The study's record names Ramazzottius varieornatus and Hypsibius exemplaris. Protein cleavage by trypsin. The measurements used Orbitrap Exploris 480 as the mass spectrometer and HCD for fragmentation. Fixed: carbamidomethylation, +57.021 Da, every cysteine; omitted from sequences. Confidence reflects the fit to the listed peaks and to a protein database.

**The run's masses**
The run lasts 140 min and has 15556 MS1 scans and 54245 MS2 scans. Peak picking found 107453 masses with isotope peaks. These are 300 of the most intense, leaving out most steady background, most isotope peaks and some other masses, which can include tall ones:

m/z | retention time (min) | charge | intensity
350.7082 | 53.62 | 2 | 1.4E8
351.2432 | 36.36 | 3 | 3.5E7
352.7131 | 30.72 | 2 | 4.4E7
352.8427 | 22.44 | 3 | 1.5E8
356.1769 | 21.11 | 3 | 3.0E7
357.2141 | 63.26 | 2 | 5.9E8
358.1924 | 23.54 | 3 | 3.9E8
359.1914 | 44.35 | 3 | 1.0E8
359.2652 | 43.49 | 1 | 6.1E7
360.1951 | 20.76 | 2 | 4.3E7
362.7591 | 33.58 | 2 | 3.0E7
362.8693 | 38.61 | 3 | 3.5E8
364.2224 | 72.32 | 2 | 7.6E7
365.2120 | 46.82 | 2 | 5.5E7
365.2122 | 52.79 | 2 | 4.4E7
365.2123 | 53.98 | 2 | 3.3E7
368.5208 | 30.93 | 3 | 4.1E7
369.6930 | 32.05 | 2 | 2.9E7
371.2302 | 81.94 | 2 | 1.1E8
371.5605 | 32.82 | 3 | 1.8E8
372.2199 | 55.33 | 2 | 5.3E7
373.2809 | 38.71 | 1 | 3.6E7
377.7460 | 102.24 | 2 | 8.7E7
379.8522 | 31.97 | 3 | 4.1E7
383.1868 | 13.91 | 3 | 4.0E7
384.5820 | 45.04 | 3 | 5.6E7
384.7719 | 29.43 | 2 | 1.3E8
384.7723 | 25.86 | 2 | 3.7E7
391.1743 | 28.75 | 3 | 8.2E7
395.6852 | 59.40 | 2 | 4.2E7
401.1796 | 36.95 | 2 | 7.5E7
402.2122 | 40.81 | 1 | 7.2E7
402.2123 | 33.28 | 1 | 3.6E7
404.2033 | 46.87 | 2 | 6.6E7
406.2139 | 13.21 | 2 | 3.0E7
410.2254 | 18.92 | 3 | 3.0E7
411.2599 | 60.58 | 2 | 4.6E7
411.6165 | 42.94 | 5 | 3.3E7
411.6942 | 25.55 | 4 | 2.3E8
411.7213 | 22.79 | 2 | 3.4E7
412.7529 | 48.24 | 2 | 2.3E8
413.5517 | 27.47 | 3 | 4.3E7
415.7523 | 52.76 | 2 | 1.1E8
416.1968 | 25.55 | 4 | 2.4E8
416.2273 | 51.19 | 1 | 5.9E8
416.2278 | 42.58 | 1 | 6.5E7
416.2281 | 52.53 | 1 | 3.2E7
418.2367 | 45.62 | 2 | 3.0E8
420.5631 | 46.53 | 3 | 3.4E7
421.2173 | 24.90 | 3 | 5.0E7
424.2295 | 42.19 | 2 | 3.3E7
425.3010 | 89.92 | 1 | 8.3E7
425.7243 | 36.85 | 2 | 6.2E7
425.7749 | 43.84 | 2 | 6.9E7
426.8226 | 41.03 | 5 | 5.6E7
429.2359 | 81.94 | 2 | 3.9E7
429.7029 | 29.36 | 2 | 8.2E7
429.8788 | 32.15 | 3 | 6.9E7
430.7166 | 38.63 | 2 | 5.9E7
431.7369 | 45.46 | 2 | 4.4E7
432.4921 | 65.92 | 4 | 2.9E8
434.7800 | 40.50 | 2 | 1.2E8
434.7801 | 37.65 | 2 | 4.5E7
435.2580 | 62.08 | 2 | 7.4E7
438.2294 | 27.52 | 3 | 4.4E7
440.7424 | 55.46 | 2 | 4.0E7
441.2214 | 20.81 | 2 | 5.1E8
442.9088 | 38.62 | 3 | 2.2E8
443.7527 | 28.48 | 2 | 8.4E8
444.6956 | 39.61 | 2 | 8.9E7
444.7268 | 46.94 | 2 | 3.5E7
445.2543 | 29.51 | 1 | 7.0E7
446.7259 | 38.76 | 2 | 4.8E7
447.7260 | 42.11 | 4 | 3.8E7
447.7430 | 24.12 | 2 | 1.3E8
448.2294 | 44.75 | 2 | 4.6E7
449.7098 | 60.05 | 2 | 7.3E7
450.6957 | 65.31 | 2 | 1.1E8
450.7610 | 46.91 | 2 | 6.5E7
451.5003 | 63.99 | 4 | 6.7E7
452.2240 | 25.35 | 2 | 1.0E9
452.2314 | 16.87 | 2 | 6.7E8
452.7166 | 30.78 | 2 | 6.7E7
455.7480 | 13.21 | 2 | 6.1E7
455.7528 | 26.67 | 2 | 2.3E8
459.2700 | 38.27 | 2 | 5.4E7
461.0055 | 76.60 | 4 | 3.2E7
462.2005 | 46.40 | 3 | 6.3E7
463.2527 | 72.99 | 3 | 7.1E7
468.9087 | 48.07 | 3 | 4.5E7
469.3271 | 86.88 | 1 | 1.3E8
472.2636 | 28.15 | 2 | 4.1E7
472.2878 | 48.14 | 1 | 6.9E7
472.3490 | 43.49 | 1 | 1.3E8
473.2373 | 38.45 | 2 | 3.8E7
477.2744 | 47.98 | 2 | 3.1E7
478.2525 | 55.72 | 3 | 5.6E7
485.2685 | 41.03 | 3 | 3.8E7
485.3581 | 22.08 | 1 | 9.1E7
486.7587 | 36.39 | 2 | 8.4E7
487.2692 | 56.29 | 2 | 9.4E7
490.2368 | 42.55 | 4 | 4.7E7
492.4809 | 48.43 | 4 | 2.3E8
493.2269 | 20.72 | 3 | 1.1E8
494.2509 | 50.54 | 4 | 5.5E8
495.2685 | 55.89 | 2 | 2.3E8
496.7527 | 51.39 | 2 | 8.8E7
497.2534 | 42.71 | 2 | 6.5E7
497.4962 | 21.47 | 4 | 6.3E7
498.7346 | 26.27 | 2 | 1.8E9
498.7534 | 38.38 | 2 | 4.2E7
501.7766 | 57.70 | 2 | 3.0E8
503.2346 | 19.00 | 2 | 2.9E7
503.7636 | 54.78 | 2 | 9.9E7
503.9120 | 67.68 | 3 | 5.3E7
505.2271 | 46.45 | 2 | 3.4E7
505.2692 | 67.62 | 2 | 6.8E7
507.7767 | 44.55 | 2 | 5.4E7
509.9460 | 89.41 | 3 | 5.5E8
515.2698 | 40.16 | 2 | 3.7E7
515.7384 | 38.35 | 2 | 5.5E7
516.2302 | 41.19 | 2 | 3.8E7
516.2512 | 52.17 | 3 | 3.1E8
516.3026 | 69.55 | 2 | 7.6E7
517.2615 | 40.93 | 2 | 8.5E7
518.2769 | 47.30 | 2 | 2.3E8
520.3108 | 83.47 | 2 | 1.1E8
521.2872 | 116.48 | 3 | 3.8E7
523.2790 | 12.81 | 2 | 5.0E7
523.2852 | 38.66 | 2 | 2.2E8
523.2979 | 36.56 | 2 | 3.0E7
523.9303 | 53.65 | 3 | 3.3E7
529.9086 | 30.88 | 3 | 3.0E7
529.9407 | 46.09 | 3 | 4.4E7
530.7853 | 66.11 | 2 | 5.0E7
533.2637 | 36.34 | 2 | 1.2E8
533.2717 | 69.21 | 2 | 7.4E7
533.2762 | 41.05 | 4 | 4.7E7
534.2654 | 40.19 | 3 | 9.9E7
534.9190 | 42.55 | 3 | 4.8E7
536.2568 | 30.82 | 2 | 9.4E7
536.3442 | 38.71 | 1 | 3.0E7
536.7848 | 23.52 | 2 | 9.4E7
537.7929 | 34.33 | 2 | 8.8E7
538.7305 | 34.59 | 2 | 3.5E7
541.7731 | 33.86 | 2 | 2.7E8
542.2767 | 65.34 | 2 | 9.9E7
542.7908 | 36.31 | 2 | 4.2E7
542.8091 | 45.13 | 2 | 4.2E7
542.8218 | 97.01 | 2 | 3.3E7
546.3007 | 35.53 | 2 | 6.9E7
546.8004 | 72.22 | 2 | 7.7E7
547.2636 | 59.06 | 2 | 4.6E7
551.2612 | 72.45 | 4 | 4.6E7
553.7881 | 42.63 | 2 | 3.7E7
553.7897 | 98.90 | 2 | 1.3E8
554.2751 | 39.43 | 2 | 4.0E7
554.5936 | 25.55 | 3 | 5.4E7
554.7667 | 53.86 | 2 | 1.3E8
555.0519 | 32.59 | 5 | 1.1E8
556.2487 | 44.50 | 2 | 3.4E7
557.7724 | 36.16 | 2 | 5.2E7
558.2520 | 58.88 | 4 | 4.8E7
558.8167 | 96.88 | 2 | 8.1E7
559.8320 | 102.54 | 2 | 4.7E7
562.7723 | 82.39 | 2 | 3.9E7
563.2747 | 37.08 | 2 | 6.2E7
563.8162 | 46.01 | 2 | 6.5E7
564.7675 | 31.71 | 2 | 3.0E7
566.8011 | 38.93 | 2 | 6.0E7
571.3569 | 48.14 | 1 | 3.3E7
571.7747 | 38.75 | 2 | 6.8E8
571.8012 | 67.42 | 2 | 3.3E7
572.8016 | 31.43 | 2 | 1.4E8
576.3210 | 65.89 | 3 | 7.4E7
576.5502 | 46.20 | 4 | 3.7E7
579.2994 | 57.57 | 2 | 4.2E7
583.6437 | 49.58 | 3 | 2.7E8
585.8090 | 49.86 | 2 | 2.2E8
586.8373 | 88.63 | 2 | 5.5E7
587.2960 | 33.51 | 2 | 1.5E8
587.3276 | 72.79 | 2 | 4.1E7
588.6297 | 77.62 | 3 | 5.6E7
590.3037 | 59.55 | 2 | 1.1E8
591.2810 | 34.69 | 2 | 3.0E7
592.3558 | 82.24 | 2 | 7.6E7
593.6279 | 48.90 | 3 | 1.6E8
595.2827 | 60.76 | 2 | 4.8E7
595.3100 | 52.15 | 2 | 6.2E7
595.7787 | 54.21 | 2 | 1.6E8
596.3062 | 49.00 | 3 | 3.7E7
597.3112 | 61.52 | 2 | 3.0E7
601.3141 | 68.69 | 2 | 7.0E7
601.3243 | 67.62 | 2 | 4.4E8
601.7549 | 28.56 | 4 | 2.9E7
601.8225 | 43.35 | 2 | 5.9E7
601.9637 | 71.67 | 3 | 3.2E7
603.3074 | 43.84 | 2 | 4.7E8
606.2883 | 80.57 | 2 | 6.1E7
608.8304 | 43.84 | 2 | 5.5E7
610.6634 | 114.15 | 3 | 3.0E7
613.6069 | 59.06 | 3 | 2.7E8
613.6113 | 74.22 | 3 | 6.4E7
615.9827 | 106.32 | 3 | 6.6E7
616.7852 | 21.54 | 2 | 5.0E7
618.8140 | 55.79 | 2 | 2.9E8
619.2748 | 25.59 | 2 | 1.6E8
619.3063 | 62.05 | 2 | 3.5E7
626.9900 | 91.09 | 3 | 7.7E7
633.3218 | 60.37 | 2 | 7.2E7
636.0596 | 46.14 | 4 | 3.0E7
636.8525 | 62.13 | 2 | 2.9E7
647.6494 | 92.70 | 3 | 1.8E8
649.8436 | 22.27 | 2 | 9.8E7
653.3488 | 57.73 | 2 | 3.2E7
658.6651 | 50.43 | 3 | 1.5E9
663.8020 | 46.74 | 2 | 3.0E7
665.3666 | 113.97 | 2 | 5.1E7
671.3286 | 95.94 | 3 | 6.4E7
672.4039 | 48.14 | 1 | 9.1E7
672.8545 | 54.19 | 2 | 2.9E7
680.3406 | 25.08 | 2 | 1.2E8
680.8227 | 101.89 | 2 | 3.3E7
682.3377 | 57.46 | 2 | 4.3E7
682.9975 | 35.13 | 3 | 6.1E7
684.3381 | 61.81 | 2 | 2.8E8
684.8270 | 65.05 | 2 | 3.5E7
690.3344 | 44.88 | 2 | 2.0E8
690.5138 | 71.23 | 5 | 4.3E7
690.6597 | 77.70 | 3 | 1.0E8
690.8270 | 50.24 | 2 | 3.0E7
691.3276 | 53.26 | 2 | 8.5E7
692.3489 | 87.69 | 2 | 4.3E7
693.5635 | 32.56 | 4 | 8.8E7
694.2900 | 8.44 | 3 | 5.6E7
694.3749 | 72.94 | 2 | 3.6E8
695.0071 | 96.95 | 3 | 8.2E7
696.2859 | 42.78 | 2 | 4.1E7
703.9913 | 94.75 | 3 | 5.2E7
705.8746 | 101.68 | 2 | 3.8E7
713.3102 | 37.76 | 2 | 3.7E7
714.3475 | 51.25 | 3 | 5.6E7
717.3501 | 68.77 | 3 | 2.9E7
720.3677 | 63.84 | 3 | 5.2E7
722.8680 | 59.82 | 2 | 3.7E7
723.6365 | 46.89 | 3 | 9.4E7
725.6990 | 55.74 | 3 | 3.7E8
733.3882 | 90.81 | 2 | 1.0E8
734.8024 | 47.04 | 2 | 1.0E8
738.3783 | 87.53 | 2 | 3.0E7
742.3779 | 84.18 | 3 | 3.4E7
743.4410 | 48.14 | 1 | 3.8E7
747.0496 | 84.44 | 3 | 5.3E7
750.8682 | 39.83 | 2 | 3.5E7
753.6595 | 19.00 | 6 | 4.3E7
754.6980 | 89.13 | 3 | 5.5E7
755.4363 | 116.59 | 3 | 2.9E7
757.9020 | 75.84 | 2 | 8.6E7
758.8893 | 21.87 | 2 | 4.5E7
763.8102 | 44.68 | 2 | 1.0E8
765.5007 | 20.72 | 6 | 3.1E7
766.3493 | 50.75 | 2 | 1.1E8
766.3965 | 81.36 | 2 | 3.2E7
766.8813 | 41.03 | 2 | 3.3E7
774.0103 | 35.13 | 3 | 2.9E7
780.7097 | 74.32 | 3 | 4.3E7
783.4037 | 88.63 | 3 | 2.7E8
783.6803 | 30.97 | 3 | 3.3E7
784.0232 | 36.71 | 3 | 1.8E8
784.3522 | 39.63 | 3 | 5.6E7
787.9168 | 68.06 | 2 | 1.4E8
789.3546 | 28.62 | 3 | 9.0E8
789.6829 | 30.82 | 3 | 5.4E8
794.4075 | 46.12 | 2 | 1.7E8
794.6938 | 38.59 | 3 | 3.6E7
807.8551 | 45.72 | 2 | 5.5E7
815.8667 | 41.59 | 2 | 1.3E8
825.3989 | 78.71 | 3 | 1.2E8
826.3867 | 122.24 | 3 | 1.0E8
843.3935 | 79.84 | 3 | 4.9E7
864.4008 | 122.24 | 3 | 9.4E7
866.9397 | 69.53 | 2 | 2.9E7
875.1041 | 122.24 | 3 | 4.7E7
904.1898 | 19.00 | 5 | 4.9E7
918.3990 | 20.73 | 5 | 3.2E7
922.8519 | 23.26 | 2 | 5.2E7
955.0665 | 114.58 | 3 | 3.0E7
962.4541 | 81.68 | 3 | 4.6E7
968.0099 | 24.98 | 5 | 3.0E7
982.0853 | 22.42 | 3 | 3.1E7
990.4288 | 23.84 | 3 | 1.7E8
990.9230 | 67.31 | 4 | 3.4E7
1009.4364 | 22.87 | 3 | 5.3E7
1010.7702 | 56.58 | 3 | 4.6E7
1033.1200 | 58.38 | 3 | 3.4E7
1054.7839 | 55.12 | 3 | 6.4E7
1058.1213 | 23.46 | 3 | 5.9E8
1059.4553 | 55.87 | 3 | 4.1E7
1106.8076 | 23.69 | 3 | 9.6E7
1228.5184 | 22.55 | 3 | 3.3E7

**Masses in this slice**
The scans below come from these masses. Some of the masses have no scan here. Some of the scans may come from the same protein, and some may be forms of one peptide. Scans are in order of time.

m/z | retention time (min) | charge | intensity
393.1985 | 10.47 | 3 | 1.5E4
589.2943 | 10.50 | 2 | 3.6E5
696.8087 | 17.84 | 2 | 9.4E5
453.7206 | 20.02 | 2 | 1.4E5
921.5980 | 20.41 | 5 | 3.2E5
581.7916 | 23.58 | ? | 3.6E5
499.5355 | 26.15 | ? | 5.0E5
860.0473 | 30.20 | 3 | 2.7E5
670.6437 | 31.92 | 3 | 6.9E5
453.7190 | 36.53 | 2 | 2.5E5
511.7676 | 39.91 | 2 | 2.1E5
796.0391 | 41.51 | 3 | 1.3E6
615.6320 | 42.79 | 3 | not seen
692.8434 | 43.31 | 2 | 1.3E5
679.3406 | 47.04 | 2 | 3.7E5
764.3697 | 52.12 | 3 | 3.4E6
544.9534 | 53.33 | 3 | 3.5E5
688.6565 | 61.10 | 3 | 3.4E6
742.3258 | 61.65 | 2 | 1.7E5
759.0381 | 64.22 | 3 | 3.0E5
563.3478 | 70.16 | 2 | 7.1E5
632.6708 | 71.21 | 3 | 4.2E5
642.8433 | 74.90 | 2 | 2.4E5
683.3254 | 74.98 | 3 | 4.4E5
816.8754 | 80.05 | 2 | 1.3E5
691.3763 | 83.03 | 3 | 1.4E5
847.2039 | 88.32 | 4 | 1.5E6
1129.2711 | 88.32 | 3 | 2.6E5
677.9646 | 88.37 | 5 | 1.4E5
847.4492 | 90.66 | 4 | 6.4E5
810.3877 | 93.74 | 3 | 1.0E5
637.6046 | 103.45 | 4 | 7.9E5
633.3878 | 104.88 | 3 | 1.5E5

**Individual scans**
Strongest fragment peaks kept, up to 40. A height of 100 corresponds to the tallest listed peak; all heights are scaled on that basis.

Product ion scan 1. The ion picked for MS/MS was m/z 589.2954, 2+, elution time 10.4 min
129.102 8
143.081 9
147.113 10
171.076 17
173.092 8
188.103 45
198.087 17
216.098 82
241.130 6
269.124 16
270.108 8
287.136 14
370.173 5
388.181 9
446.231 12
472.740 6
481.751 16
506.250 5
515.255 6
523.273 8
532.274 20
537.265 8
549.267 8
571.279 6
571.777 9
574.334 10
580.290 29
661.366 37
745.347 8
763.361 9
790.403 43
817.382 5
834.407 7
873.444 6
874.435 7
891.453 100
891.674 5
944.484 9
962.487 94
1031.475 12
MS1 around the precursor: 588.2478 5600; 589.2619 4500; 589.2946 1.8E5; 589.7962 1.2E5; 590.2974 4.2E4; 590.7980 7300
Fragment matches:
129.10 y1-18
147.11 y1
173.09 internal TA
188.10 a2
198.09 b2-18
216.10 b2
269.12 b3-18
270.11 b3-17
287.14 b3
370.17 b4-18
388.18 b4
446.23 y8(2+)
472.74 y9-18(2+)
481.75 y9(2+)
523.27 y10-18(2+)
532.27 y10(2+)
574.33 y5
580.29 precursor-18(2+)
661.37 y6
790.40 y7
817.38 b8
873.44 y8-18
874.44 y8-17
891.45 y8
944.48 y9-18
962.49 y9
1031.48 b10
First choice: NTATESGRVDK
Assignment confidence: confident

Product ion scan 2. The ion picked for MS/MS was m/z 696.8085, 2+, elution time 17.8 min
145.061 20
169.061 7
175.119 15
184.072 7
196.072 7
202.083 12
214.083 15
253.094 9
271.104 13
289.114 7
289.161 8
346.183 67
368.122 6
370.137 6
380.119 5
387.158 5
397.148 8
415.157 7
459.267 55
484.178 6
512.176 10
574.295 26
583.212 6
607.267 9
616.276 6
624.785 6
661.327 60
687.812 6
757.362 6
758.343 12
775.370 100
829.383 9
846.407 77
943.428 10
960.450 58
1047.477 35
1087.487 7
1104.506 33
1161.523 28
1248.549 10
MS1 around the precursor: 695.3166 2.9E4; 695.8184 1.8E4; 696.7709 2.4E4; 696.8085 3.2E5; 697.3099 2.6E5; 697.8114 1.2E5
Fragment matches:
145.06 b2
175.12 y1
184.07 internal SN-18
202.08 internal SN
214.08 b3-18
271.10 b4-18
289.11 b4
289.16 y2
346.18 y3
415.16 b6-18
459.27 y4
574.30 y5
624.79 y13(2+)
661.33 y6
757.36 y7-18
758.34 y7-17
775.37 y7
829.38 y8-17
846.41 y8
943.43 y9-17
960.45 y9
1047.48 y10
1104.51 y11
1161.52 y12
1248.55 y13
First choice: GSSGGSNANSDIGNR
Assignment confidence: confident

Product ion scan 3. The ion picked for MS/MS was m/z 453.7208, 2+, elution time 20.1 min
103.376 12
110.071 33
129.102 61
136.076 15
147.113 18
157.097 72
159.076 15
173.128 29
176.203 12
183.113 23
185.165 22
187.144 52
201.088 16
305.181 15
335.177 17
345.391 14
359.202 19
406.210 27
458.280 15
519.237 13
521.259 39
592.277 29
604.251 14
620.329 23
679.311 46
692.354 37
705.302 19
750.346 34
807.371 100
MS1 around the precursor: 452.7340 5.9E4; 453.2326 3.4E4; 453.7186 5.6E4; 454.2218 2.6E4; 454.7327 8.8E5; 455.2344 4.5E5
Fragment matches:
129.10 a2
147.11 y1
157.10 b2
159.08 internal AS
201.09 internal EA
335.18 y3
406.21 y4
592.28 y6
679.31 y7
750.35 y8
807.37 y9
First choice: VGASGEAMGK
Assignment confidence: confident

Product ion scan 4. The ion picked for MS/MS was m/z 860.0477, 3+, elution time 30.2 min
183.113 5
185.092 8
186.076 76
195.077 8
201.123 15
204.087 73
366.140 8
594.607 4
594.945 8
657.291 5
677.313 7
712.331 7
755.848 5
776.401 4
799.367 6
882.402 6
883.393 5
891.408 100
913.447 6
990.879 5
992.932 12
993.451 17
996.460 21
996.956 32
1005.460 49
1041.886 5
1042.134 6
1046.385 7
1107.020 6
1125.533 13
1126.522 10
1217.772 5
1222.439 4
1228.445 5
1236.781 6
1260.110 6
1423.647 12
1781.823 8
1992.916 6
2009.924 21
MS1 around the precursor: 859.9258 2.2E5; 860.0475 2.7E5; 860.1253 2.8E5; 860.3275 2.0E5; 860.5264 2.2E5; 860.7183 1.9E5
Fragment matches:
185.09 internal PS
186.08 HexNAc-H2O
201.12 a2
204.09 HexNAc
366.14 HexHexNAc
594.61 y17(3+)
594.95 y17(3+) isotope
677.31 y6
712.33 y13(2+)
755.85 y14(2+)
776.40 y7
799.37 y15(2+)
882.40 y17-18(2+)
891.41 y17(2+)
913.45 y8
1005.46 Y0(2+)
1107.02 Y1(2+)
1125.53 y10
1423.65 y13
1781.82 y17
2009.92 Y0
First choice: EVPSSSPSNPDHVTSNAER plus O-linked sugar of composition HexNAc2Hex1 (+568.212 Da), site not determined
Assignment confidence: fairly confident

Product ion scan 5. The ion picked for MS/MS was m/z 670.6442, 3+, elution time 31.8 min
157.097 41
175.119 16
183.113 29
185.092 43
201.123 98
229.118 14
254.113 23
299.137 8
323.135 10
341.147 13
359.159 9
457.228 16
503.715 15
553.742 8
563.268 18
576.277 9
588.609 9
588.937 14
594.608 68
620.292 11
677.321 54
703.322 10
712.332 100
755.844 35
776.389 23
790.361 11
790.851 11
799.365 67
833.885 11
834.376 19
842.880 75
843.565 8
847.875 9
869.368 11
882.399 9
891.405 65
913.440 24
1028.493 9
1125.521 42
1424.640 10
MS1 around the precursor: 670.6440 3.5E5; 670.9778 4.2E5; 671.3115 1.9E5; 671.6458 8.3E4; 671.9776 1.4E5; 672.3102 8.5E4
Fragment matches:
157.10 internal PS-28
175.12 y1
185.09 internal PS
201.12 a2
229.12 b2
299.14 internal PSN
359.16 internal PSSS
457.23 y8(2+)
563.27 y10(2+)
576.28 y5
594.61 y17(3+)
620.29 y11(2+)
677.32 y6
703.32 y13-18(2+)
712.33 y13(2+)
755.84 y14(2+)
776.39 y7
790.36 y15-18(2+)
790.85 y15-17(2+)
799.37 y15(2+)
842.88 y16(2+)
882.40 y17-18(2+)
891.41 y17(2+)
1125.52 y10
First choice: EVPSSSPSNPDHVTSNAER
Assignment confidence: confident

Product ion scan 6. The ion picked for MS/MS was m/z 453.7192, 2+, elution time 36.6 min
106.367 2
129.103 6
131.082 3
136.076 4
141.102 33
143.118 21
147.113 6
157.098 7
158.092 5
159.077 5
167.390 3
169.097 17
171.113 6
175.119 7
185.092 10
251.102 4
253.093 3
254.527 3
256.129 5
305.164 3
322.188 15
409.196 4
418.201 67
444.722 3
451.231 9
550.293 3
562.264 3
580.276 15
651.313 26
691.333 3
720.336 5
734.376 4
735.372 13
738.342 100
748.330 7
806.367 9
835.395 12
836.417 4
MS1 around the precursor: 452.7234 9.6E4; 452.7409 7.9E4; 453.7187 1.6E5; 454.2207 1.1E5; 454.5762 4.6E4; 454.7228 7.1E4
Fragment matches:
131.08 internal SA-28
141.10 a2
157.10 internal PS-28
158.09 y1-17
159.08 internal SA
169.10 b2
175.12 y1
185.09 internal PS
256.13 b3
305.16 y2-17
322.19 y2
409.20 y7-18(2+)
418.20 y7(2+)
451.23 y3
562.26 y4-18
580.28 y4
651.31 y5
720.34 y6-18
738.34 y6
835.40 y7
First choice: APSAEEFR
Assignment confidence: confident

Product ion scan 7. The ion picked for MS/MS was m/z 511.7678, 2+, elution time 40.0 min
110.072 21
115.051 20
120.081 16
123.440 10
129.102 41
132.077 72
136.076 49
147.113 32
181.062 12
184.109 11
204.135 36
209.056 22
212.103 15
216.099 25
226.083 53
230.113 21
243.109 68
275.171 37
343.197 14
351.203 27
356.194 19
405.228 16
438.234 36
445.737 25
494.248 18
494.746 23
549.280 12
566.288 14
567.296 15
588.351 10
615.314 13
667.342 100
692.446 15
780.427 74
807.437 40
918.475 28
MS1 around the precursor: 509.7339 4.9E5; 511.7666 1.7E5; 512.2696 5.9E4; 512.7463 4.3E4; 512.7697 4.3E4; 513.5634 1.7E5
Fragment matches:
129.10 y1-18
136.08 immonium Y
147.11 y1
204.14 y2
212.10 internal TQ-18
226.08 b2-17
230.11 internal TQ
243.11 b2
275.17 y3
343.20 internal QLT
356.19 b3
438.23 y4
445.74 y8-18(2+)
566.29 y5
667.34 y6
780.43 y7
First choice: NQLTQYAGK
Assignment confidence: confident

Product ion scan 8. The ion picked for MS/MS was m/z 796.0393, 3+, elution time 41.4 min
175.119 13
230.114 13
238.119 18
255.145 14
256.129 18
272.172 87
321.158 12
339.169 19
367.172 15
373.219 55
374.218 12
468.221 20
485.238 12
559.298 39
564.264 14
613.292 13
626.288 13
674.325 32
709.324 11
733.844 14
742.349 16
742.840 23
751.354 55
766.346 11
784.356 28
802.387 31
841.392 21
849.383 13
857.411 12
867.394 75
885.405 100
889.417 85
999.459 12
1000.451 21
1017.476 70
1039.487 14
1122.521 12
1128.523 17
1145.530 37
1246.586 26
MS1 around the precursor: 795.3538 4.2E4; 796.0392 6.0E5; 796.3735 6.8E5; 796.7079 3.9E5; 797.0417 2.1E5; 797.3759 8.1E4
Fragment matches:
175.12 y1
230.11 b3
238.12 internal GTP-18
255.15 y2-17
256.13 internal GTP
272.17 y2
367.17 b4
373.22 y3
468.22 b5
485.24 internal PGTTQ
559.30 y4
564.26 y9-18(2+)
613.29 internal PGTTQQ
626.29 b7
674.33 y5
709.32 b8-18
742.35 y13-18(2+)
742.84 y13-17(2+)
751.35 y13(2+)
766.35 b9-18
784.36 b9
802.39 y6
857.41 a10
867.39 b10-18
885.41 b10
889.42 y7
999.46 y8-18
1000.45 y8-17
1017.48 y8
1039.49 b12
1122.52 y21(2+)
1145.53 y9
1246.59 y10
First choice: AASHTGTTGTPGTTQQSQDWTPR
Assignment confidence: confident

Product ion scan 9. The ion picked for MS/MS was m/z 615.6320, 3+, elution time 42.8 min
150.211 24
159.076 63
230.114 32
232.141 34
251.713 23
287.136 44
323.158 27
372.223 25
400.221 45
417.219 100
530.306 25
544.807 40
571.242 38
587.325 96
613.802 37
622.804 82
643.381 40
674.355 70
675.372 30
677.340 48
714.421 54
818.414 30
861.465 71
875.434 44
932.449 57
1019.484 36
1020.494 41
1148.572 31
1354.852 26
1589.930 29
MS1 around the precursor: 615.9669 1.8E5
Fragment matches:
159.08 b2
230.11 b3
232.14 y2
287.14 b4
372.22 a5
400.22 b5
417.22 y4
530.31 y5
587.33 y6
613.80 y15-18(2+)
622.80 y15(2+)
674.36 y7
818.41 y9
875.43 y10
932.45 y11
1019.48 y12
1020.49 y12 isotope
First choice: SAAGIGGSPGASGGGSSGINAGR
Assignment confidence: confident

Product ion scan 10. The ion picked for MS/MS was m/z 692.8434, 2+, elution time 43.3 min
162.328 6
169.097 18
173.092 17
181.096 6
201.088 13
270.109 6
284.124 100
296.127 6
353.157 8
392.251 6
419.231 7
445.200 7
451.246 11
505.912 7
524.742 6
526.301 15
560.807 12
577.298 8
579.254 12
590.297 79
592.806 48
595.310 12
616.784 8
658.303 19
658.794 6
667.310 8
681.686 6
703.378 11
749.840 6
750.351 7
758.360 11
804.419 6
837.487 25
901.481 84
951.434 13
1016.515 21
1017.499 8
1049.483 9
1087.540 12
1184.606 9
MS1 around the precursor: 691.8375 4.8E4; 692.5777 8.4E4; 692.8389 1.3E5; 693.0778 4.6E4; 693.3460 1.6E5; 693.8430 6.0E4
Fragment matches:
169.10 internal PA
173.09 a2
201.09 b2
284.12 internal PAD
451.25 y8(2+)
526.30 y5-64
560.81 y11-64(2+)
590.30 y5
592.81 y11(2+)
595.31 internal PADPTL
703.38 y6
804.42 y7
837.49 y8-64
901.48 y8
1016.52 y9
1087.54 y10
1184.61 y11
First choice: AEPADPTLPAM(ox)QK
Assignment confidence: confident

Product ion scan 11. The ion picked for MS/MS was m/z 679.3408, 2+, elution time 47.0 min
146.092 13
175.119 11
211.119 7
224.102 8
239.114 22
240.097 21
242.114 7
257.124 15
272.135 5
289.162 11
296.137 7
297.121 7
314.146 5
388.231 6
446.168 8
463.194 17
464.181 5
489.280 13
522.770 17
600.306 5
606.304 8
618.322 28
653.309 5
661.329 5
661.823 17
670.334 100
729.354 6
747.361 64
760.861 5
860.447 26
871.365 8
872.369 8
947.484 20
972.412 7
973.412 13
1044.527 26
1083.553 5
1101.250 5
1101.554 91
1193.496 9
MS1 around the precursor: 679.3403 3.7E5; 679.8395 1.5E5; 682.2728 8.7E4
Fragment matches:
175.12 y1
224.10 internal GPS-18
239.11 b2-18
240.10 b2-17
242.11 internal GPS
257.12 b2
272.14 y2-17
289.16 y2
296.14 b3-18
297.12 b3-17
314.15 b3
388.23 y3
489.28 y4
522.77 y9(2+)
600.31 y5-18
606.30 y11-18(2+)
618.32 y5
670.33 precursor-18(2+)
729.35 y6-18
747.36 y6
860.45 y7
947.48 y8
1044.53 y9
1083.55 y10-18
1101.55 y10
First choice: QQGPSLEETVNR
Assignment confidence: confident

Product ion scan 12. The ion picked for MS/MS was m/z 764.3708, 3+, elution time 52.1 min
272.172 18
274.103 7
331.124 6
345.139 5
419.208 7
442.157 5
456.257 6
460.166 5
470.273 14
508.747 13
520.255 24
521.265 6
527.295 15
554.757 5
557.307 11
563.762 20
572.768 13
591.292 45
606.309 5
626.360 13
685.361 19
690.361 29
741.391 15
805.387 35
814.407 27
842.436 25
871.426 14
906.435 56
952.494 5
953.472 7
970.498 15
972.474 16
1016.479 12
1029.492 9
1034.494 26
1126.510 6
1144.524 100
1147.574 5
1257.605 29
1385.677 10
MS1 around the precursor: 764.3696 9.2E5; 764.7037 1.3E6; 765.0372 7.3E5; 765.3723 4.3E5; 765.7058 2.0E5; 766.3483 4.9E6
Fragment matches:
272.17 y2
274.10 internal TGD
331.12 internal GTGD
345.14 internal SQE
419.21 y3
456.26 y4-64
470.27 b4
508.75 y9-18(2+)
520.26 y4
527.30 y5-64
557.31 b5
563.76 b11-18(2+)
572.77 b11(2+)
591.29 y5
626.36 y6-64
685.36 b6
690.36 y6
741.39 y7-64
805.39 y7
814.41 b7
842.44 y8-64
871.43 b8
906.44 y8
970.50 y9-64
972.47 b9
1016.48 y9-18
1029.49 b10
1034.49 y9
1126.51 b11-18
1144.52 b11
1147.57 y10
1257.61 b12
1385.68 b13
First choice: ARELSQEGTGDIQTDVATM(ox)PR
Assignment confidence: confident

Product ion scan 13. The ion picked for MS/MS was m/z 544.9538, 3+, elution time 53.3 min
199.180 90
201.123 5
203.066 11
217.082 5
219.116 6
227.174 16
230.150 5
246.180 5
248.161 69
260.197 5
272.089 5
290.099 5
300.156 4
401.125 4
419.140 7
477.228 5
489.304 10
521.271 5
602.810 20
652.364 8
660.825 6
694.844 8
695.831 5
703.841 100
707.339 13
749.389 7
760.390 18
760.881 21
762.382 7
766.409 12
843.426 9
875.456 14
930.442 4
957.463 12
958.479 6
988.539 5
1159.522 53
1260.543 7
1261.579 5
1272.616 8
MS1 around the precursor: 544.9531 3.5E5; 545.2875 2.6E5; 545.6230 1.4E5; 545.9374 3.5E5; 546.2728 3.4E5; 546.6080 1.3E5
Fragment matches:
199.18 a2
201.12 internal IS
203.07 internal SD
217.08 internal SE
227.17 b2
230.15 y2-18
248.16 y2
272.09 internal SDS-18
290.10 internal SDS
419.14 internal SDSE
477.23 y4
602.81 y10(2+)
694.84 y12-18(2+)
703.84 y12(2+)
760.39 y13(2+)
762.38 y6
875.46 y7
988.54 y8
First choice: IISDSEILRENDTK
Assignment confidence: confident

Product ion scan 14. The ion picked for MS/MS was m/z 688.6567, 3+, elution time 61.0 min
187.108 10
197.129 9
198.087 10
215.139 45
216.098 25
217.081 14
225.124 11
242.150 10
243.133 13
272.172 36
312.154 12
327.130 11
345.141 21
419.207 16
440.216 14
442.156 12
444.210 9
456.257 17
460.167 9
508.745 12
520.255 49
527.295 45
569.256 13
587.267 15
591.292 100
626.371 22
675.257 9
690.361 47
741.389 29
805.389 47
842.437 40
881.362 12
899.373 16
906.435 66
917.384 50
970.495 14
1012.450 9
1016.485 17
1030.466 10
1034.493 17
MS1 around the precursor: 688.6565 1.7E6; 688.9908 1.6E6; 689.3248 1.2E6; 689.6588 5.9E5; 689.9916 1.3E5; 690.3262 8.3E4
Against scan 12, the neutral mass is about 227.14 Da lighter. The peaks in common include scan 12's y2, y3, y4, y5, y6, y7, y8 and y9. Shifted by that mass: scan 12's b4 to 243.13 (b2 here), b7 to 587.27 (b5 here), b11 to 917.38 (b9 here), b12 to 1030.47 (b10 here).
Fragment matches:
198.09 internal SQ-18
215.14 a2
216.10 internal SQ
217.08 internal TD
225.12 b2-18
242.15 internal IQ
243.13 b2
272.17 y2
312.15 b3-18
327.13 internal SQE-18
345.14 internal SQE
419.21 y3
440.22 b4-18
444.21 internal QTDV
456.26 y4-64
508.75 y9-18(2+)
520.26 y4
527.30 y5-64
569.26 b5-18
587.27 b5
591.29 y5
690.36 y6
741.39 y7-64
805.39 y7
842.44 y8-64
899.37 b9-18
906.44 y8
917.38 b9
970.50 y9-64
1012.45 b10-18
1016.49 y9-18
1030.47 b10
1034.49 y9
First choice: ELSQEGTGDIQTDVATM(ox)PR
Assignment confidence: confident

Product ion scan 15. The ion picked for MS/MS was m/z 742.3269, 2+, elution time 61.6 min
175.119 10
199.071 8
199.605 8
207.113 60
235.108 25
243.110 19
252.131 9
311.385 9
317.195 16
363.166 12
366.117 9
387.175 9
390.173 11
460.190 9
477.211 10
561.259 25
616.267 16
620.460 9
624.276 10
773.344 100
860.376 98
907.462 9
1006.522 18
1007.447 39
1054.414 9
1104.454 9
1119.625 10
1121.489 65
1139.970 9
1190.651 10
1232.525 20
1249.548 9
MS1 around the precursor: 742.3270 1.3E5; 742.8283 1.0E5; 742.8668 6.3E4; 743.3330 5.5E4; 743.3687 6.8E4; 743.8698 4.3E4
Fragment matches:
175.12 y1
207.11 a2
235.11 b2
243.11 internal QN
317.20 y3
363.17 b3
387.18 y7(2+)
477.21 b4
561.26 y5
616.27 y11-18(2+)
624.28 b5
773.34 y7
860.38 y8
1007.45 y9
1104.45 y10-17
1121.49 y10
1232.53 y11-17
1249.55 y11
First choice: SFQNFSPDEDAAR
Assignment confidence: confident
Probable co-eluting peptide: M(ox)M(ox)AIVFNGSAGNIK, 2+, precursor 742.86. Ions: b3 366.12, y9 907.46, y11 1119.63, y12 1190.65

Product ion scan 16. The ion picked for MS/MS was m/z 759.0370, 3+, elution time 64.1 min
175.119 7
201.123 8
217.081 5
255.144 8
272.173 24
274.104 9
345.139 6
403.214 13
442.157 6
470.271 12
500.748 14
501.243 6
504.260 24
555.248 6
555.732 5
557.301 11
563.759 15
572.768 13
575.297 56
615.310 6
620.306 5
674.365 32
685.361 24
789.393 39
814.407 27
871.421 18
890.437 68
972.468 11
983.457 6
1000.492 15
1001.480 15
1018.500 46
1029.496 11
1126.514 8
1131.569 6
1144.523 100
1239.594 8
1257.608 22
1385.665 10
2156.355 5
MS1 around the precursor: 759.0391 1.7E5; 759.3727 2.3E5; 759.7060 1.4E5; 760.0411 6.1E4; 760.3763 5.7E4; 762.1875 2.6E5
Compared with scan 12, the neutral mass is about 16.00 Da lighter. The peaks in common include scan 12's b8, b9, b10, b11, b11(2+), b12, b13 and y2. Moved by the same mass: that scan's y3 to 403.21, y4 to 504.26, y5 to 575.30, y6 to 674.37, y7 to 789.39.
Fragment matches:
175.12 y1
201.12 internal LS
217.08 internal TD
255.14 y2-17
272.17 y2
274.10 internal TGD
345.14 internal SQE
403.21 y3
470.27 b4
500.75 y9-18(2+)
501.24 y9-17(2+)
504.26 y4
557.30 b5
563.76 b11-18(2+)
572.77 b11(2+)
575.30 y5
620.31 b12-18(2+)
674.37 y6
685.36 b6
789.39 y7
814.41 b7
871.42 b8
890.44 y8
972.47 b9
1000.49 y9-18
1001.48 y9-17
1018.50 y9
1029.50 b10
1126.51 b11-18
1131.57 y10
1144.52 b11
1239.59 b12-18
1257.61 b12
1385.67 b13
First choice: ARELSQEGTGDIQTDVATMPR
Assignment confidence: confident

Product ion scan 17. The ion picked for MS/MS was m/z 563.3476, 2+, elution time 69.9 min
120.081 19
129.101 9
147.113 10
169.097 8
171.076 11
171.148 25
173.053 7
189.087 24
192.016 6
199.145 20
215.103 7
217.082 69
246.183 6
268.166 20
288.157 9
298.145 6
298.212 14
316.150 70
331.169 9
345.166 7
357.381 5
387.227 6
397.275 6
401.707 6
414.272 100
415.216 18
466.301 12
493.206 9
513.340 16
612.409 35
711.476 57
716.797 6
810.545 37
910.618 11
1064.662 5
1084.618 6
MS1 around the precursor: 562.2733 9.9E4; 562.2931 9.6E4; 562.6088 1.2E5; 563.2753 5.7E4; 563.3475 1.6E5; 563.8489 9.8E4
Fragment matches:
129.10 y1-18
147.11 y1
169.10 internal PA
171.15 internal VV-28
189.09 a2
199.15 internal VV
215.10 internal DV
217.08 b2
246.18 y2
268.17 internal VPA
288.16 a3
298.21 internal VVV
316.15 b3
387.23 a4
414.27 y4
415.22 b4
513.34 y5
612.41 y6
711.48 y7
810.55 y8
First choice: TDVVVVVPAVK
Assignment confidence: confident

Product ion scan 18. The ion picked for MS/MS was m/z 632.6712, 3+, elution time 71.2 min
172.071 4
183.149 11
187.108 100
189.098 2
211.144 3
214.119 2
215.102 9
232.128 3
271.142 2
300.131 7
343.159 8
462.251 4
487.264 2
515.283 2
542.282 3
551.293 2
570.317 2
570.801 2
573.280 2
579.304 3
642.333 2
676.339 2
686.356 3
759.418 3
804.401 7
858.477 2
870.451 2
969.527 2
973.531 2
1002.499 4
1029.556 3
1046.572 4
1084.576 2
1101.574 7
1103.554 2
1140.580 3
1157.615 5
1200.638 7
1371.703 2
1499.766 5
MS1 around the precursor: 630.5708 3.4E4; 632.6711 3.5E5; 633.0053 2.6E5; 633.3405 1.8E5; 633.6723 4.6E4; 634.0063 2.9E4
Fragment matches:
172.07 internal NG
183.15 internal PL-28
187.11 y2
211.14 internal PL
214.12 internal VN
215.10 b2
271.14 internal VNG
300.13 internal NGQ
343.16 b3
542.28 b10-18(2+)
551.29 b10(2+)
676.34 b6
686.36 b13(2+)
804.40 b7
1002.50 b9
1101.57 b10
1200.64 b11
1371.70 b13
1499.77 b14
First choice: DVQPVHQPTVVNGQPLPA
Assignment confidence: confident

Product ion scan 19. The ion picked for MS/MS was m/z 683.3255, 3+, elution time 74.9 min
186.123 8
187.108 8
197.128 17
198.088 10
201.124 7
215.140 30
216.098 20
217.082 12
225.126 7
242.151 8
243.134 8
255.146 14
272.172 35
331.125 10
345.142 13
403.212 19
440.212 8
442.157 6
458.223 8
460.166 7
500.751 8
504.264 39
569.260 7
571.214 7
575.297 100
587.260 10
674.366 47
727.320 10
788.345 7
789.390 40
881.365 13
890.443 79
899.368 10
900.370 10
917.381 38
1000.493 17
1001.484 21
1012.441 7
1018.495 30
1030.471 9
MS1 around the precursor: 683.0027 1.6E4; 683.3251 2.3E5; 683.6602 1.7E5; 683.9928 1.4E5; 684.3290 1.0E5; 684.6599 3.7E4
Against scan 14, the neutral mass is about 15.99 Da lighter. Shared peaks include scan 14's b2, b5, b9, b10 and y2. Moved by the same mass: scan 14's y3 to 403.21, y4 to 504.26, y5 to 575.30, y6 to 674.37, y7 to 789.39.
Fragment matches:
198.09 internal SQ-18
201.12 internal LS
215.14 a2
216.10 internal SQ
217.08 internal TD
225.13 b2-18
242.15 internal IQ
243.13 b2
255.15 y2-17
272.17 y2
331.13 internal GTGD
345.14 internal SQE
403.21 y3
440.21 b4-18
458.22 b4
500.75 y9-18(2+)
504.26 y4
569.26 b5-18
575.30 y5
587.26 b5
674.37 y6
727.32 b7-18
789.39 y7
890.44 y8
899.37 b9-18
900.37 b9-17
917.38 b9
1000.49 y9-18
1001.48 y9-17
1018.50 y9
1030.47 b10
First choice: ELSQEGTGDIQTDVATMPR
Assignment confidence: confident

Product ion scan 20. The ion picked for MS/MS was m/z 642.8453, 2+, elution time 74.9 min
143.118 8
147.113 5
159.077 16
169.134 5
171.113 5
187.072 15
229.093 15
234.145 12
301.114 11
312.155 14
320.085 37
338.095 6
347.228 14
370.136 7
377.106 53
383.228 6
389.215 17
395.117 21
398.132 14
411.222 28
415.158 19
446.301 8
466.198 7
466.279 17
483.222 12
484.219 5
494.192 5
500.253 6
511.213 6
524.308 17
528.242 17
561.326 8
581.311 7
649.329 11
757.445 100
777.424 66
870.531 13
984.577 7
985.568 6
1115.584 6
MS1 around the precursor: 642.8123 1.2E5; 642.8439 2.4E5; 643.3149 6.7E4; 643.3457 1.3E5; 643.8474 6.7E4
Fragment matches:
147.11 y1
159.08 a2
187.07 b2
229.09 internal NN
234.15 y2
301.11 b3
312.16 internal PVD
347.23 y3
398.13 b4-17
411.22 internal PVDV
415.16 b4
446.30 y4
511.21 b5-17
524.31 internal PVDVI
528.24 b5
561.33 y5
757.45 y7
870.53 y8
984.58 y9
First choice: DANNLPVDVISK
Assignment confidence: confident

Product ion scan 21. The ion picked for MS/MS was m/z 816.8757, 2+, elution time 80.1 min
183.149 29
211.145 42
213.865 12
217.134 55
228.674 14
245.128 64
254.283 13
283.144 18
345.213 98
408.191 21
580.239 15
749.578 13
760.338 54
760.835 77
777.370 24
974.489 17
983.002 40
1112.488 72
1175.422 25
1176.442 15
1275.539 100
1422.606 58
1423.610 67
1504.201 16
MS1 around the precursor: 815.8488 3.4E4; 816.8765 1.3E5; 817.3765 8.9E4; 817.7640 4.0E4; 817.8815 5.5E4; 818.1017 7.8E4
Fragment matches:
183.15 a2
211.15 b2
217.13 internal PF-28
245.13 internal PF
345.21 y3
408.19 internal PFY
580.24 internal PFYGD
760.34 y13(2+)
760.84 y13(2+) isotope
777.37 y7
1112.49 y10
1275.54 y11
1422.61 y12
1423.61 y12 isotope
First choice: IPFYGDYTESDPTK
Assignment confidence: fairly confident

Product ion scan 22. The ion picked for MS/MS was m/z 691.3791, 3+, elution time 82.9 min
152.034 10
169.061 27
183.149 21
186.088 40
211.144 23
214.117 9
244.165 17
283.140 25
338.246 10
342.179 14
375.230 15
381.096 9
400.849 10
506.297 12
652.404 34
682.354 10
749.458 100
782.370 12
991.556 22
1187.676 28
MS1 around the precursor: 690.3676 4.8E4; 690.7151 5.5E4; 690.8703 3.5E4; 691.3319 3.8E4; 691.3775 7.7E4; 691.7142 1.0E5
Fragment matches:
169.06 b2-17
183.15 internal PL-28
186.09 b2
211.14 internal PL
214.12 internal VN
244.17 y2
283.14 b3
342.18 internal VNQ
375.23 y7(2+)
506.30 internal PPPLT
652.40 y6
749.46 y7
991.56 y9
1187.68 y11
First choice: GQPLPASSFPVNQPPPLTPK
Assignment confidence: fairly confident

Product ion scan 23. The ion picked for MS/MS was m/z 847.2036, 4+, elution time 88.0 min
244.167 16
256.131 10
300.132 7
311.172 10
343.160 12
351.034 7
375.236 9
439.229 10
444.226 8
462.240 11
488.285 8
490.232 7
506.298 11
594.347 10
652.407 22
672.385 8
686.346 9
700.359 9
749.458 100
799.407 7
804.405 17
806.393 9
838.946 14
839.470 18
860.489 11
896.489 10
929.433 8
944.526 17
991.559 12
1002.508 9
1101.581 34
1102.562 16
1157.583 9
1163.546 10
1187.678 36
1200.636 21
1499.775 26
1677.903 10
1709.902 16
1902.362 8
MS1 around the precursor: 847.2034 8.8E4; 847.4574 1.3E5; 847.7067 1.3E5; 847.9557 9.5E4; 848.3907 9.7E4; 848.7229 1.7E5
Against scan 22, the neutral mass is about 1313.67 Da heavier. Recurring here: scan 22's y2, y6, y7, y7(2+), y9 and y11. Moved by the same mass: that scan's b2 to 1499.78 (b14 here).
Fragment matches:
244.17 y2
256.13 internal PAS
300.13 internal NGQ
311.17 internal PVN
343.16 b3
375.24 y7(2+)
439.23 internal PVNQ
490.23 internal PASSF
506.30 internal PPPLT
594.35 y11(2+)
652.41 y6
686.35 b13(2+)
749.46 y7
804.41 b7
838.95 y16(2+)
860.49 y8-17
991.56 y9
1002.51 b9
1101.58 b10
1187.68 y11
1200.64 b11
1499.78 b14
1709.90 b16
First choice: DVQPVHQPTVVNGQPLPASSFPVNQPPPLTPK
Assignment confidence: fairly confident

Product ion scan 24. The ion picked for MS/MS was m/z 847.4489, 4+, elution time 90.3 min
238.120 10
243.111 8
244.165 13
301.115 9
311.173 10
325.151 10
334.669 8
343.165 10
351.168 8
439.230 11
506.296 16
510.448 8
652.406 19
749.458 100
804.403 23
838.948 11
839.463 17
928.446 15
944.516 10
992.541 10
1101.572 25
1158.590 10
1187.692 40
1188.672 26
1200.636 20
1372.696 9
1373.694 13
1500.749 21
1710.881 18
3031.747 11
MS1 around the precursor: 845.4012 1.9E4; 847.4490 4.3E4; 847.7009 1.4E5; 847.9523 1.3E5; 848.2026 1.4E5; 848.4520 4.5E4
Against scan 23, this peptide measures about 0.98 Da heavier. The peaks in common include scan 23's b7, b10, b11, y2, y6, y7, y11 and y16(2+). Moved by the same mass: that scan's b14 to 1500.75, b16 to 1710.88.
Fragment matches:
243.11 internal NQ
244.17 y2
301.12 internal N(deam)GQ
311.17 internal PVN
325.15 b3-18
343.17 b3
439.23 internal PVNQ
506.30 internal PPPLT
652.41 y6
749.46 y7
804.40 b7
838.95 y16(2+)
1101.57 b10
1187.69 y11
1200.64 b11
1372.70 b13
1373.69 b13 isotope
1500.75 b14
1710.88 b16
First choice: DVQPVHQPTVVN(deam)GQPLPASSFPVNQPPPLTPK
Assignment confidence: fairly confident

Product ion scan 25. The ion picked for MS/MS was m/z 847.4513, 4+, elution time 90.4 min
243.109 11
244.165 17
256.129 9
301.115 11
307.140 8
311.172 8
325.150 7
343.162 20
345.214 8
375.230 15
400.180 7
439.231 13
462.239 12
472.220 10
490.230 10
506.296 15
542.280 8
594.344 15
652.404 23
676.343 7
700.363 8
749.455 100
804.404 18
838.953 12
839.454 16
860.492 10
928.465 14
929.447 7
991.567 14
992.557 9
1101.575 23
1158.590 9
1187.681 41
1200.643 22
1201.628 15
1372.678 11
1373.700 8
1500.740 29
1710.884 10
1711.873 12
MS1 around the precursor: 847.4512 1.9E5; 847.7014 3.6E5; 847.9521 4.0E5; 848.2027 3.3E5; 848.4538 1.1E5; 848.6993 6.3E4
Same precursor as scan 24 and at about the same time. Shared peaks include that scan's b13, b14, b16, y2, y6, y7, y11 and y16(2+).
Fragment matches:
243.11 internal NQ
244.17 y2
256.13 internal PAS
301.12 internal N(deam)GQ
311.17 internal PVN
325.15 b3-18
343.16 b3
345.21 y3
375.23 y7(2+)
439.23 internal PVNQ
490.23 internal PASSF
506.30 internal PPPLT
542.28 b10-18(2+)
594.34 y11(2+)
652.40 y6
676.34 b6
749.46 y7
804.40 b7
838.95 y16(2+)
839.45 y16(2+) isotope
860.49 y8-17
991.57 y9
1101.58 b10
1187.68 y11
1200.64 b11
1372.68 b13
1500.74 b14
1710.88 b16
1711.87 b16 isotope
First choice: DVQPVHQPTVVN(deam)GQPLPASSFPVNQPPPLTPK
Assignment confidence: fairly confident

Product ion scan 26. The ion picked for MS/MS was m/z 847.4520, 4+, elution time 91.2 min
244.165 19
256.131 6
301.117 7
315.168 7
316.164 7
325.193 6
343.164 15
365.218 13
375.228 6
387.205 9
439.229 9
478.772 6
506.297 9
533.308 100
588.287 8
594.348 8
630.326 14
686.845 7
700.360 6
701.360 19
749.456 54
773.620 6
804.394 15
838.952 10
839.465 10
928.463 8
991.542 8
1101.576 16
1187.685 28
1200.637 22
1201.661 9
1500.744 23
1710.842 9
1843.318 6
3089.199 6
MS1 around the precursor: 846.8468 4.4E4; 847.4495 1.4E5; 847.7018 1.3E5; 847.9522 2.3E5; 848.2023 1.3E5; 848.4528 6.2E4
The same precursor as scan 25. Recurring here: that scan's b11, b14, y2, y7, y7(2+), y11, y11(2+) and y16(2+).
Fragment matches:
244.17 y2
256.13 internal PAS
301.12 internal N(deam)GQ
315.17 a3
343.16 b3
375.23 y7(2+)
439.23 internal PVNQ
506.30 internal PPPLT
594.35 y11(2+)
686.85 b13(2+)
749.46 y7
804.39 b7
838.95 y16(2+)
991.54 y9
1101.58 b10
1187.69 y11
1200.64 b11
1500.74 b14
First choice: DVQPVHQPTVVN(deam)GQPLPASSFPVNQPPPLTPK
Assignment confidence: fairly confident

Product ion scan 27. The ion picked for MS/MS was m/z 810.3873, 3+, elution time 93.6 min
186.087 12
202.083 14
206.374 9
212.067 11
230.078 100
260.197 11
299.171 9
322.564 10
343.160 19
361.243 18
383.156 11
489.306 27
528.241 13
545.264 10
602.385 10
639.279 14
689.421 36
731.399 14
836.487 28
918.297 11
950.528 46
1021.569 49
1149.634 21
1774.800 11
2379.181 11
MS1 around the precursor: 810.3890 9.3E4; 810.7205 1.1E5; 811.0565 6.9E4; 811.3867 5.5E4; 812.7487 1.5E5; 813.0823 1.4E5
Fragment matches:
186.09 internal GQ
202.08 a2
212.07 b2-18
230.08 b2
260.20 y2
299.17 internal LGQ
343.16 b3
361.24 y3
383.16 b4-17
489.31 y4
528.24 b5
602.39 y5
639.28 b6-17
689.42 y6
836.49 y7
950.53 y8
1021.57 y9
1149.63 y10
First choice: DNLGQQSFNM(ox)EQANFSIQTLK
Assignment confidence: confident

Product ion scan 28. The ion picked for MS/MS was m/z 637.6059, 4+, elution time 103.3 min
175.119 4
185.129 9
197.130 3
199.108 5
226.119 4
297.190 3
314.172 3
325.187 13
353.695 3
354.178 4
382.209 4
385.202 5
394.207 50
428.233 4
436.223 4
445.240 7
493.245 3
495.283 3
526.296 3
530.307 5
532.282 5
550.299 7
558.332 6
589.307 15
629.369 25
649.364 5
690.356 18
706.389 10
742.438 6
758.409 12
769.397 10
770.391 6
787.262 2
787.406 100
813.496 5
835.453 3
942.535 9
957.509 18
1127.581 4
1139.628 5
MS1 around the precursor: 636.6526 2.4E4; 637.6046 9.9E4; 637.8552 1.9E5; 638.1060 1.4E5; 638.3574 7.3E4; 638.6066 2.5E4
Fragment matches:
175.12 y1
185.13 b2
197.13 internal PV
199.11 internal PT
226.12 internal GPA
314.17 internal LAE
325.19 internal PVQ
354.18 internal QGPA
382.21 internal PVQG
385.20 y7-18(2+)
394.21 y7(2+)
530.31 b5
532.28 y4
550.30 internal PVQGPA
558.33 internal PTFVL
589.31 y5
629.37 b6
690.36 y6
769.40 y7-18
770.39 y7-17
787.41 y7
813.50 b8
942.54 b9
957.51 y9
First choice: IAPTFVLAEPVQGPAVGIPTGTQQR
Assignment confidence: confident

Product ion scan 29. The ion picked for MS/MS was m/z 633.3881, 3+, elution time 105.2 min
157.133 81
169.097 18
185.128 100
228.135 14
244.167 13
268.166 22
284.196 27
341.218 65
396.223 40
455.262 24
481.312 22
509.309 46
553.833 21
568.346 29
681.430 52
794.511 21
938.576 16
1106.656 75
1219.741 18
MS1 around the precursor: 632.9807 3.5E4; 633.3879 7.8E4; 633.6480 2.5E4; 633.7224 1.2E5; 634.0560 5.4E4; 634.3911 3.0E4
Fragment matches:
157.13 a2
169.10 internal PA
185.13 b2
228.14 y4(2+)
244.17 y2
268.17 internal VPA
284.20 b3
341.22 y3
396.22 internal PAVQ
455.26 y4
509.31 internal PAVQL
553.83 y11(2+)
568.35 y5
681.43 y6
794.51 y7
938.58 y9
1106.66 y11
1219.74 y12
First choice: AIVPAVQLPAGSIIINPPK
Assignment confidence: confident

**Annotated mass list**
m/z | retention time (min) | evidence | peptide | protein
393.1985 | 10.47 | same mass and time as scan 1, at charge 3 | NTATESGRVDK | Uncharacterized protein (A0A1D1UX43)
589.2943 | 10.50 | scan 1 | NTATESGRVDK | Uncharacterized protein (A0A1D1UX43)
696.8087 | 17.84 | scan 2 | GSSGGSNANSDIGNR | Uncharacterized protein (A0A1D1UX43)
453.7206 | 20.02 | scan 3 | VGASGEAMGK | Uncharacterized protein (A0A1D1UX43)
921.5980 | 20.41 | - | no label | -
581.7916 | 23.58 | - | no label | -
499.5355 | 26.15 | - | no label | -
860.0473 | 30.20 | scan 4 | EVPSSSPSNPDHVTSNAER plus O-linked sugar of composition HexNAc2Hex1 (+568.212 Da), site not determined | Uncharacterized protein (A0A1D1VUL1)
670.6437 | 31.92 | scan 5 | EVPSSSPSNPDHVTSNAER | Uncharacterized protein (A0A1D1VUL1)
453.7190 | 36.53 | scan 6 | APSAEEFR | Chitin-binding type-2 domain-containing protein (A0A1D1V9Z6)
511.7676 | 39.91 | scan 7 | NQLTQYAGK | Chitin-binding type-2 domain-containing protein (A0A1D1V9Z6)
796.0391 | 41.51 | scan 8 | AASHTGTTGTPGTTQQSQDWTPR | Uncharacterized protein (A0A1D1UX43)
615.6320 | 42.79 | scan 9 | SAAGIGGSPGASGGGSSGINAGR | Uncharacterized protein (A0A1D1UX43)
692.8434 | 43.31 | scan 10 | AEPADPTLPAM(ox)QK | Uncharacterized protein (A0A1D1UX43)
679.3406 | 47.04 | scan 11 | QQGPSLEETVNR | Chitin-binding type-2 domain-containing protein (A0A1D1V9Z6)
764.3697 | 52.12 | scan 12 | ARELSQEGTGDIQTDVATM(ox)PR | Uncharacterized protein (A0A1D1VUL1)
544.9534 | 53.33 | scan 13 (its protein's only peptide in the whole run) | IISDSEILRENDTK | Mago nashi (A0A1D1W5S3) (rests on one peptide)
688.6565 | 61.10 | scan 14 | ELSQEGTGDIQTDVATM(ox)PR | Uncharacterized protein (A0A1D1VUL1)
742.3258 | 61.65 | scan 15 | SFQNFSPDEDAAR | Chitin-binding type-2 domain-containing protein (A0A1D1V9Z6)
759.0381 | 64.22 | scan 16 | ARELSQEGTGDIQTDVATMPR | Uncharacterized protein (A0A1D1VUL1)
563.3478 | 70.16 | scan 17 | TDVVVVVPAVK | Uncharacterized protein (A0A1D1VUL1)
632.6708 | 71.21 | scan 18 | DVQPVHQPTVVNGQPLPA | Uncharacterized protein (A0A1D1VUL1)
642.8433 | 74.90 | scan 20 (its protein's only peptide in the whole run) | DANNLPVDVISK | ATP-dependent Clp protease proteolytic subunit (A0A1D1VGY3) (rests on one peptide)
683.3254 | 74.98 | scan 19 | ELSQEGTGDIQTDVATMPR | Uncharacterized protein (A0A1D1VUL1)
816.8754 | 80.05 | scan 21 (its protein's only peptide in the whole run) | IPFYGDYTESDPTK | Signal recognition particle 54 kDa protein (A0A1W0W9L9) (rests on one peptide)
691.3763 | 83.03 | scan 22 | GQPLPASSFPVNQPPPLTPK | Uncharacterized protein (A0A1D1VUL1)
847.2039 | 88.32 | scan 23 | DVQPVHQPTVVNGQPLPASSFPVNQPPPLTPK | Uncharacterized protein (A0A1D1VUL1)
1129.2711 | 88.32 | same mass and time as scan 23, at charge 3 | DVQPVHQPTVVNGQPLPASSFPVNQPPPLTPK | Uncharacterized protein (A0A1D1VUL1)
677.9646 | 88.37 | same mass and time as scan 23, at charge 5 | DVQPVHQPTVVNGQPLPASSFPVNQPPPLTPK | Uncharacterized protein (A0A1D1VUL1)
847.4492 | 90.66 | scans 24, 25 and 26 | DVQPVHQPTVVN(deam)GQPLPASSFPVNQPPPLTPK | Uncharacterized protein (A0A1D1VUL1)
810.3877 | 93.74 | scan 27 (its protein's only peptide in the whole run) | DNLGQQSFNM(ox)EQANFSIQTLK | Charged multivesicular body protein 5 (A0A1D1UZC9) (rests on one peptide)
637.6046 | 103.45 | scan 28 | IAPTFVLAEPVQGPAVGIPTGTQQR | Uncharacterized protein (A0A1D1VUL1)
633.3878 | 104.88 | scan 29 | AIVPAVQLPAGSIIINPPK | Uncharacterized protein (A0A1D1VUL1)

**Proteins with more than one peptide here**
- Scans 1, 2, 3, 8, 9 and 10: 6 peptides of Uncharacterized protein (RvY_06028-1, A0A1D1UX43). These scans cover residues 7-31, 175-208, 215-237 and 280-292 of its 307 residues.
- Scans 4, 5, 12, 14, 16, 17, 18, 19, 22, 23, 24, 25, 26, 28 and 29: 9 peptides of Uncharacterized protein (RvY_14261-1, A0A1D1VUL1). These scans cover residues 82-132 and 149-224 of its 226 residues.
- Scans 6, 7, 11 and 15: 4 peptides of Chitin-binding type-2 domain-containing protein (RvY_08984, A0A1D1V9Z6). These scans cover residues 141-162, 289-296 and 759-770 of its 822 residues.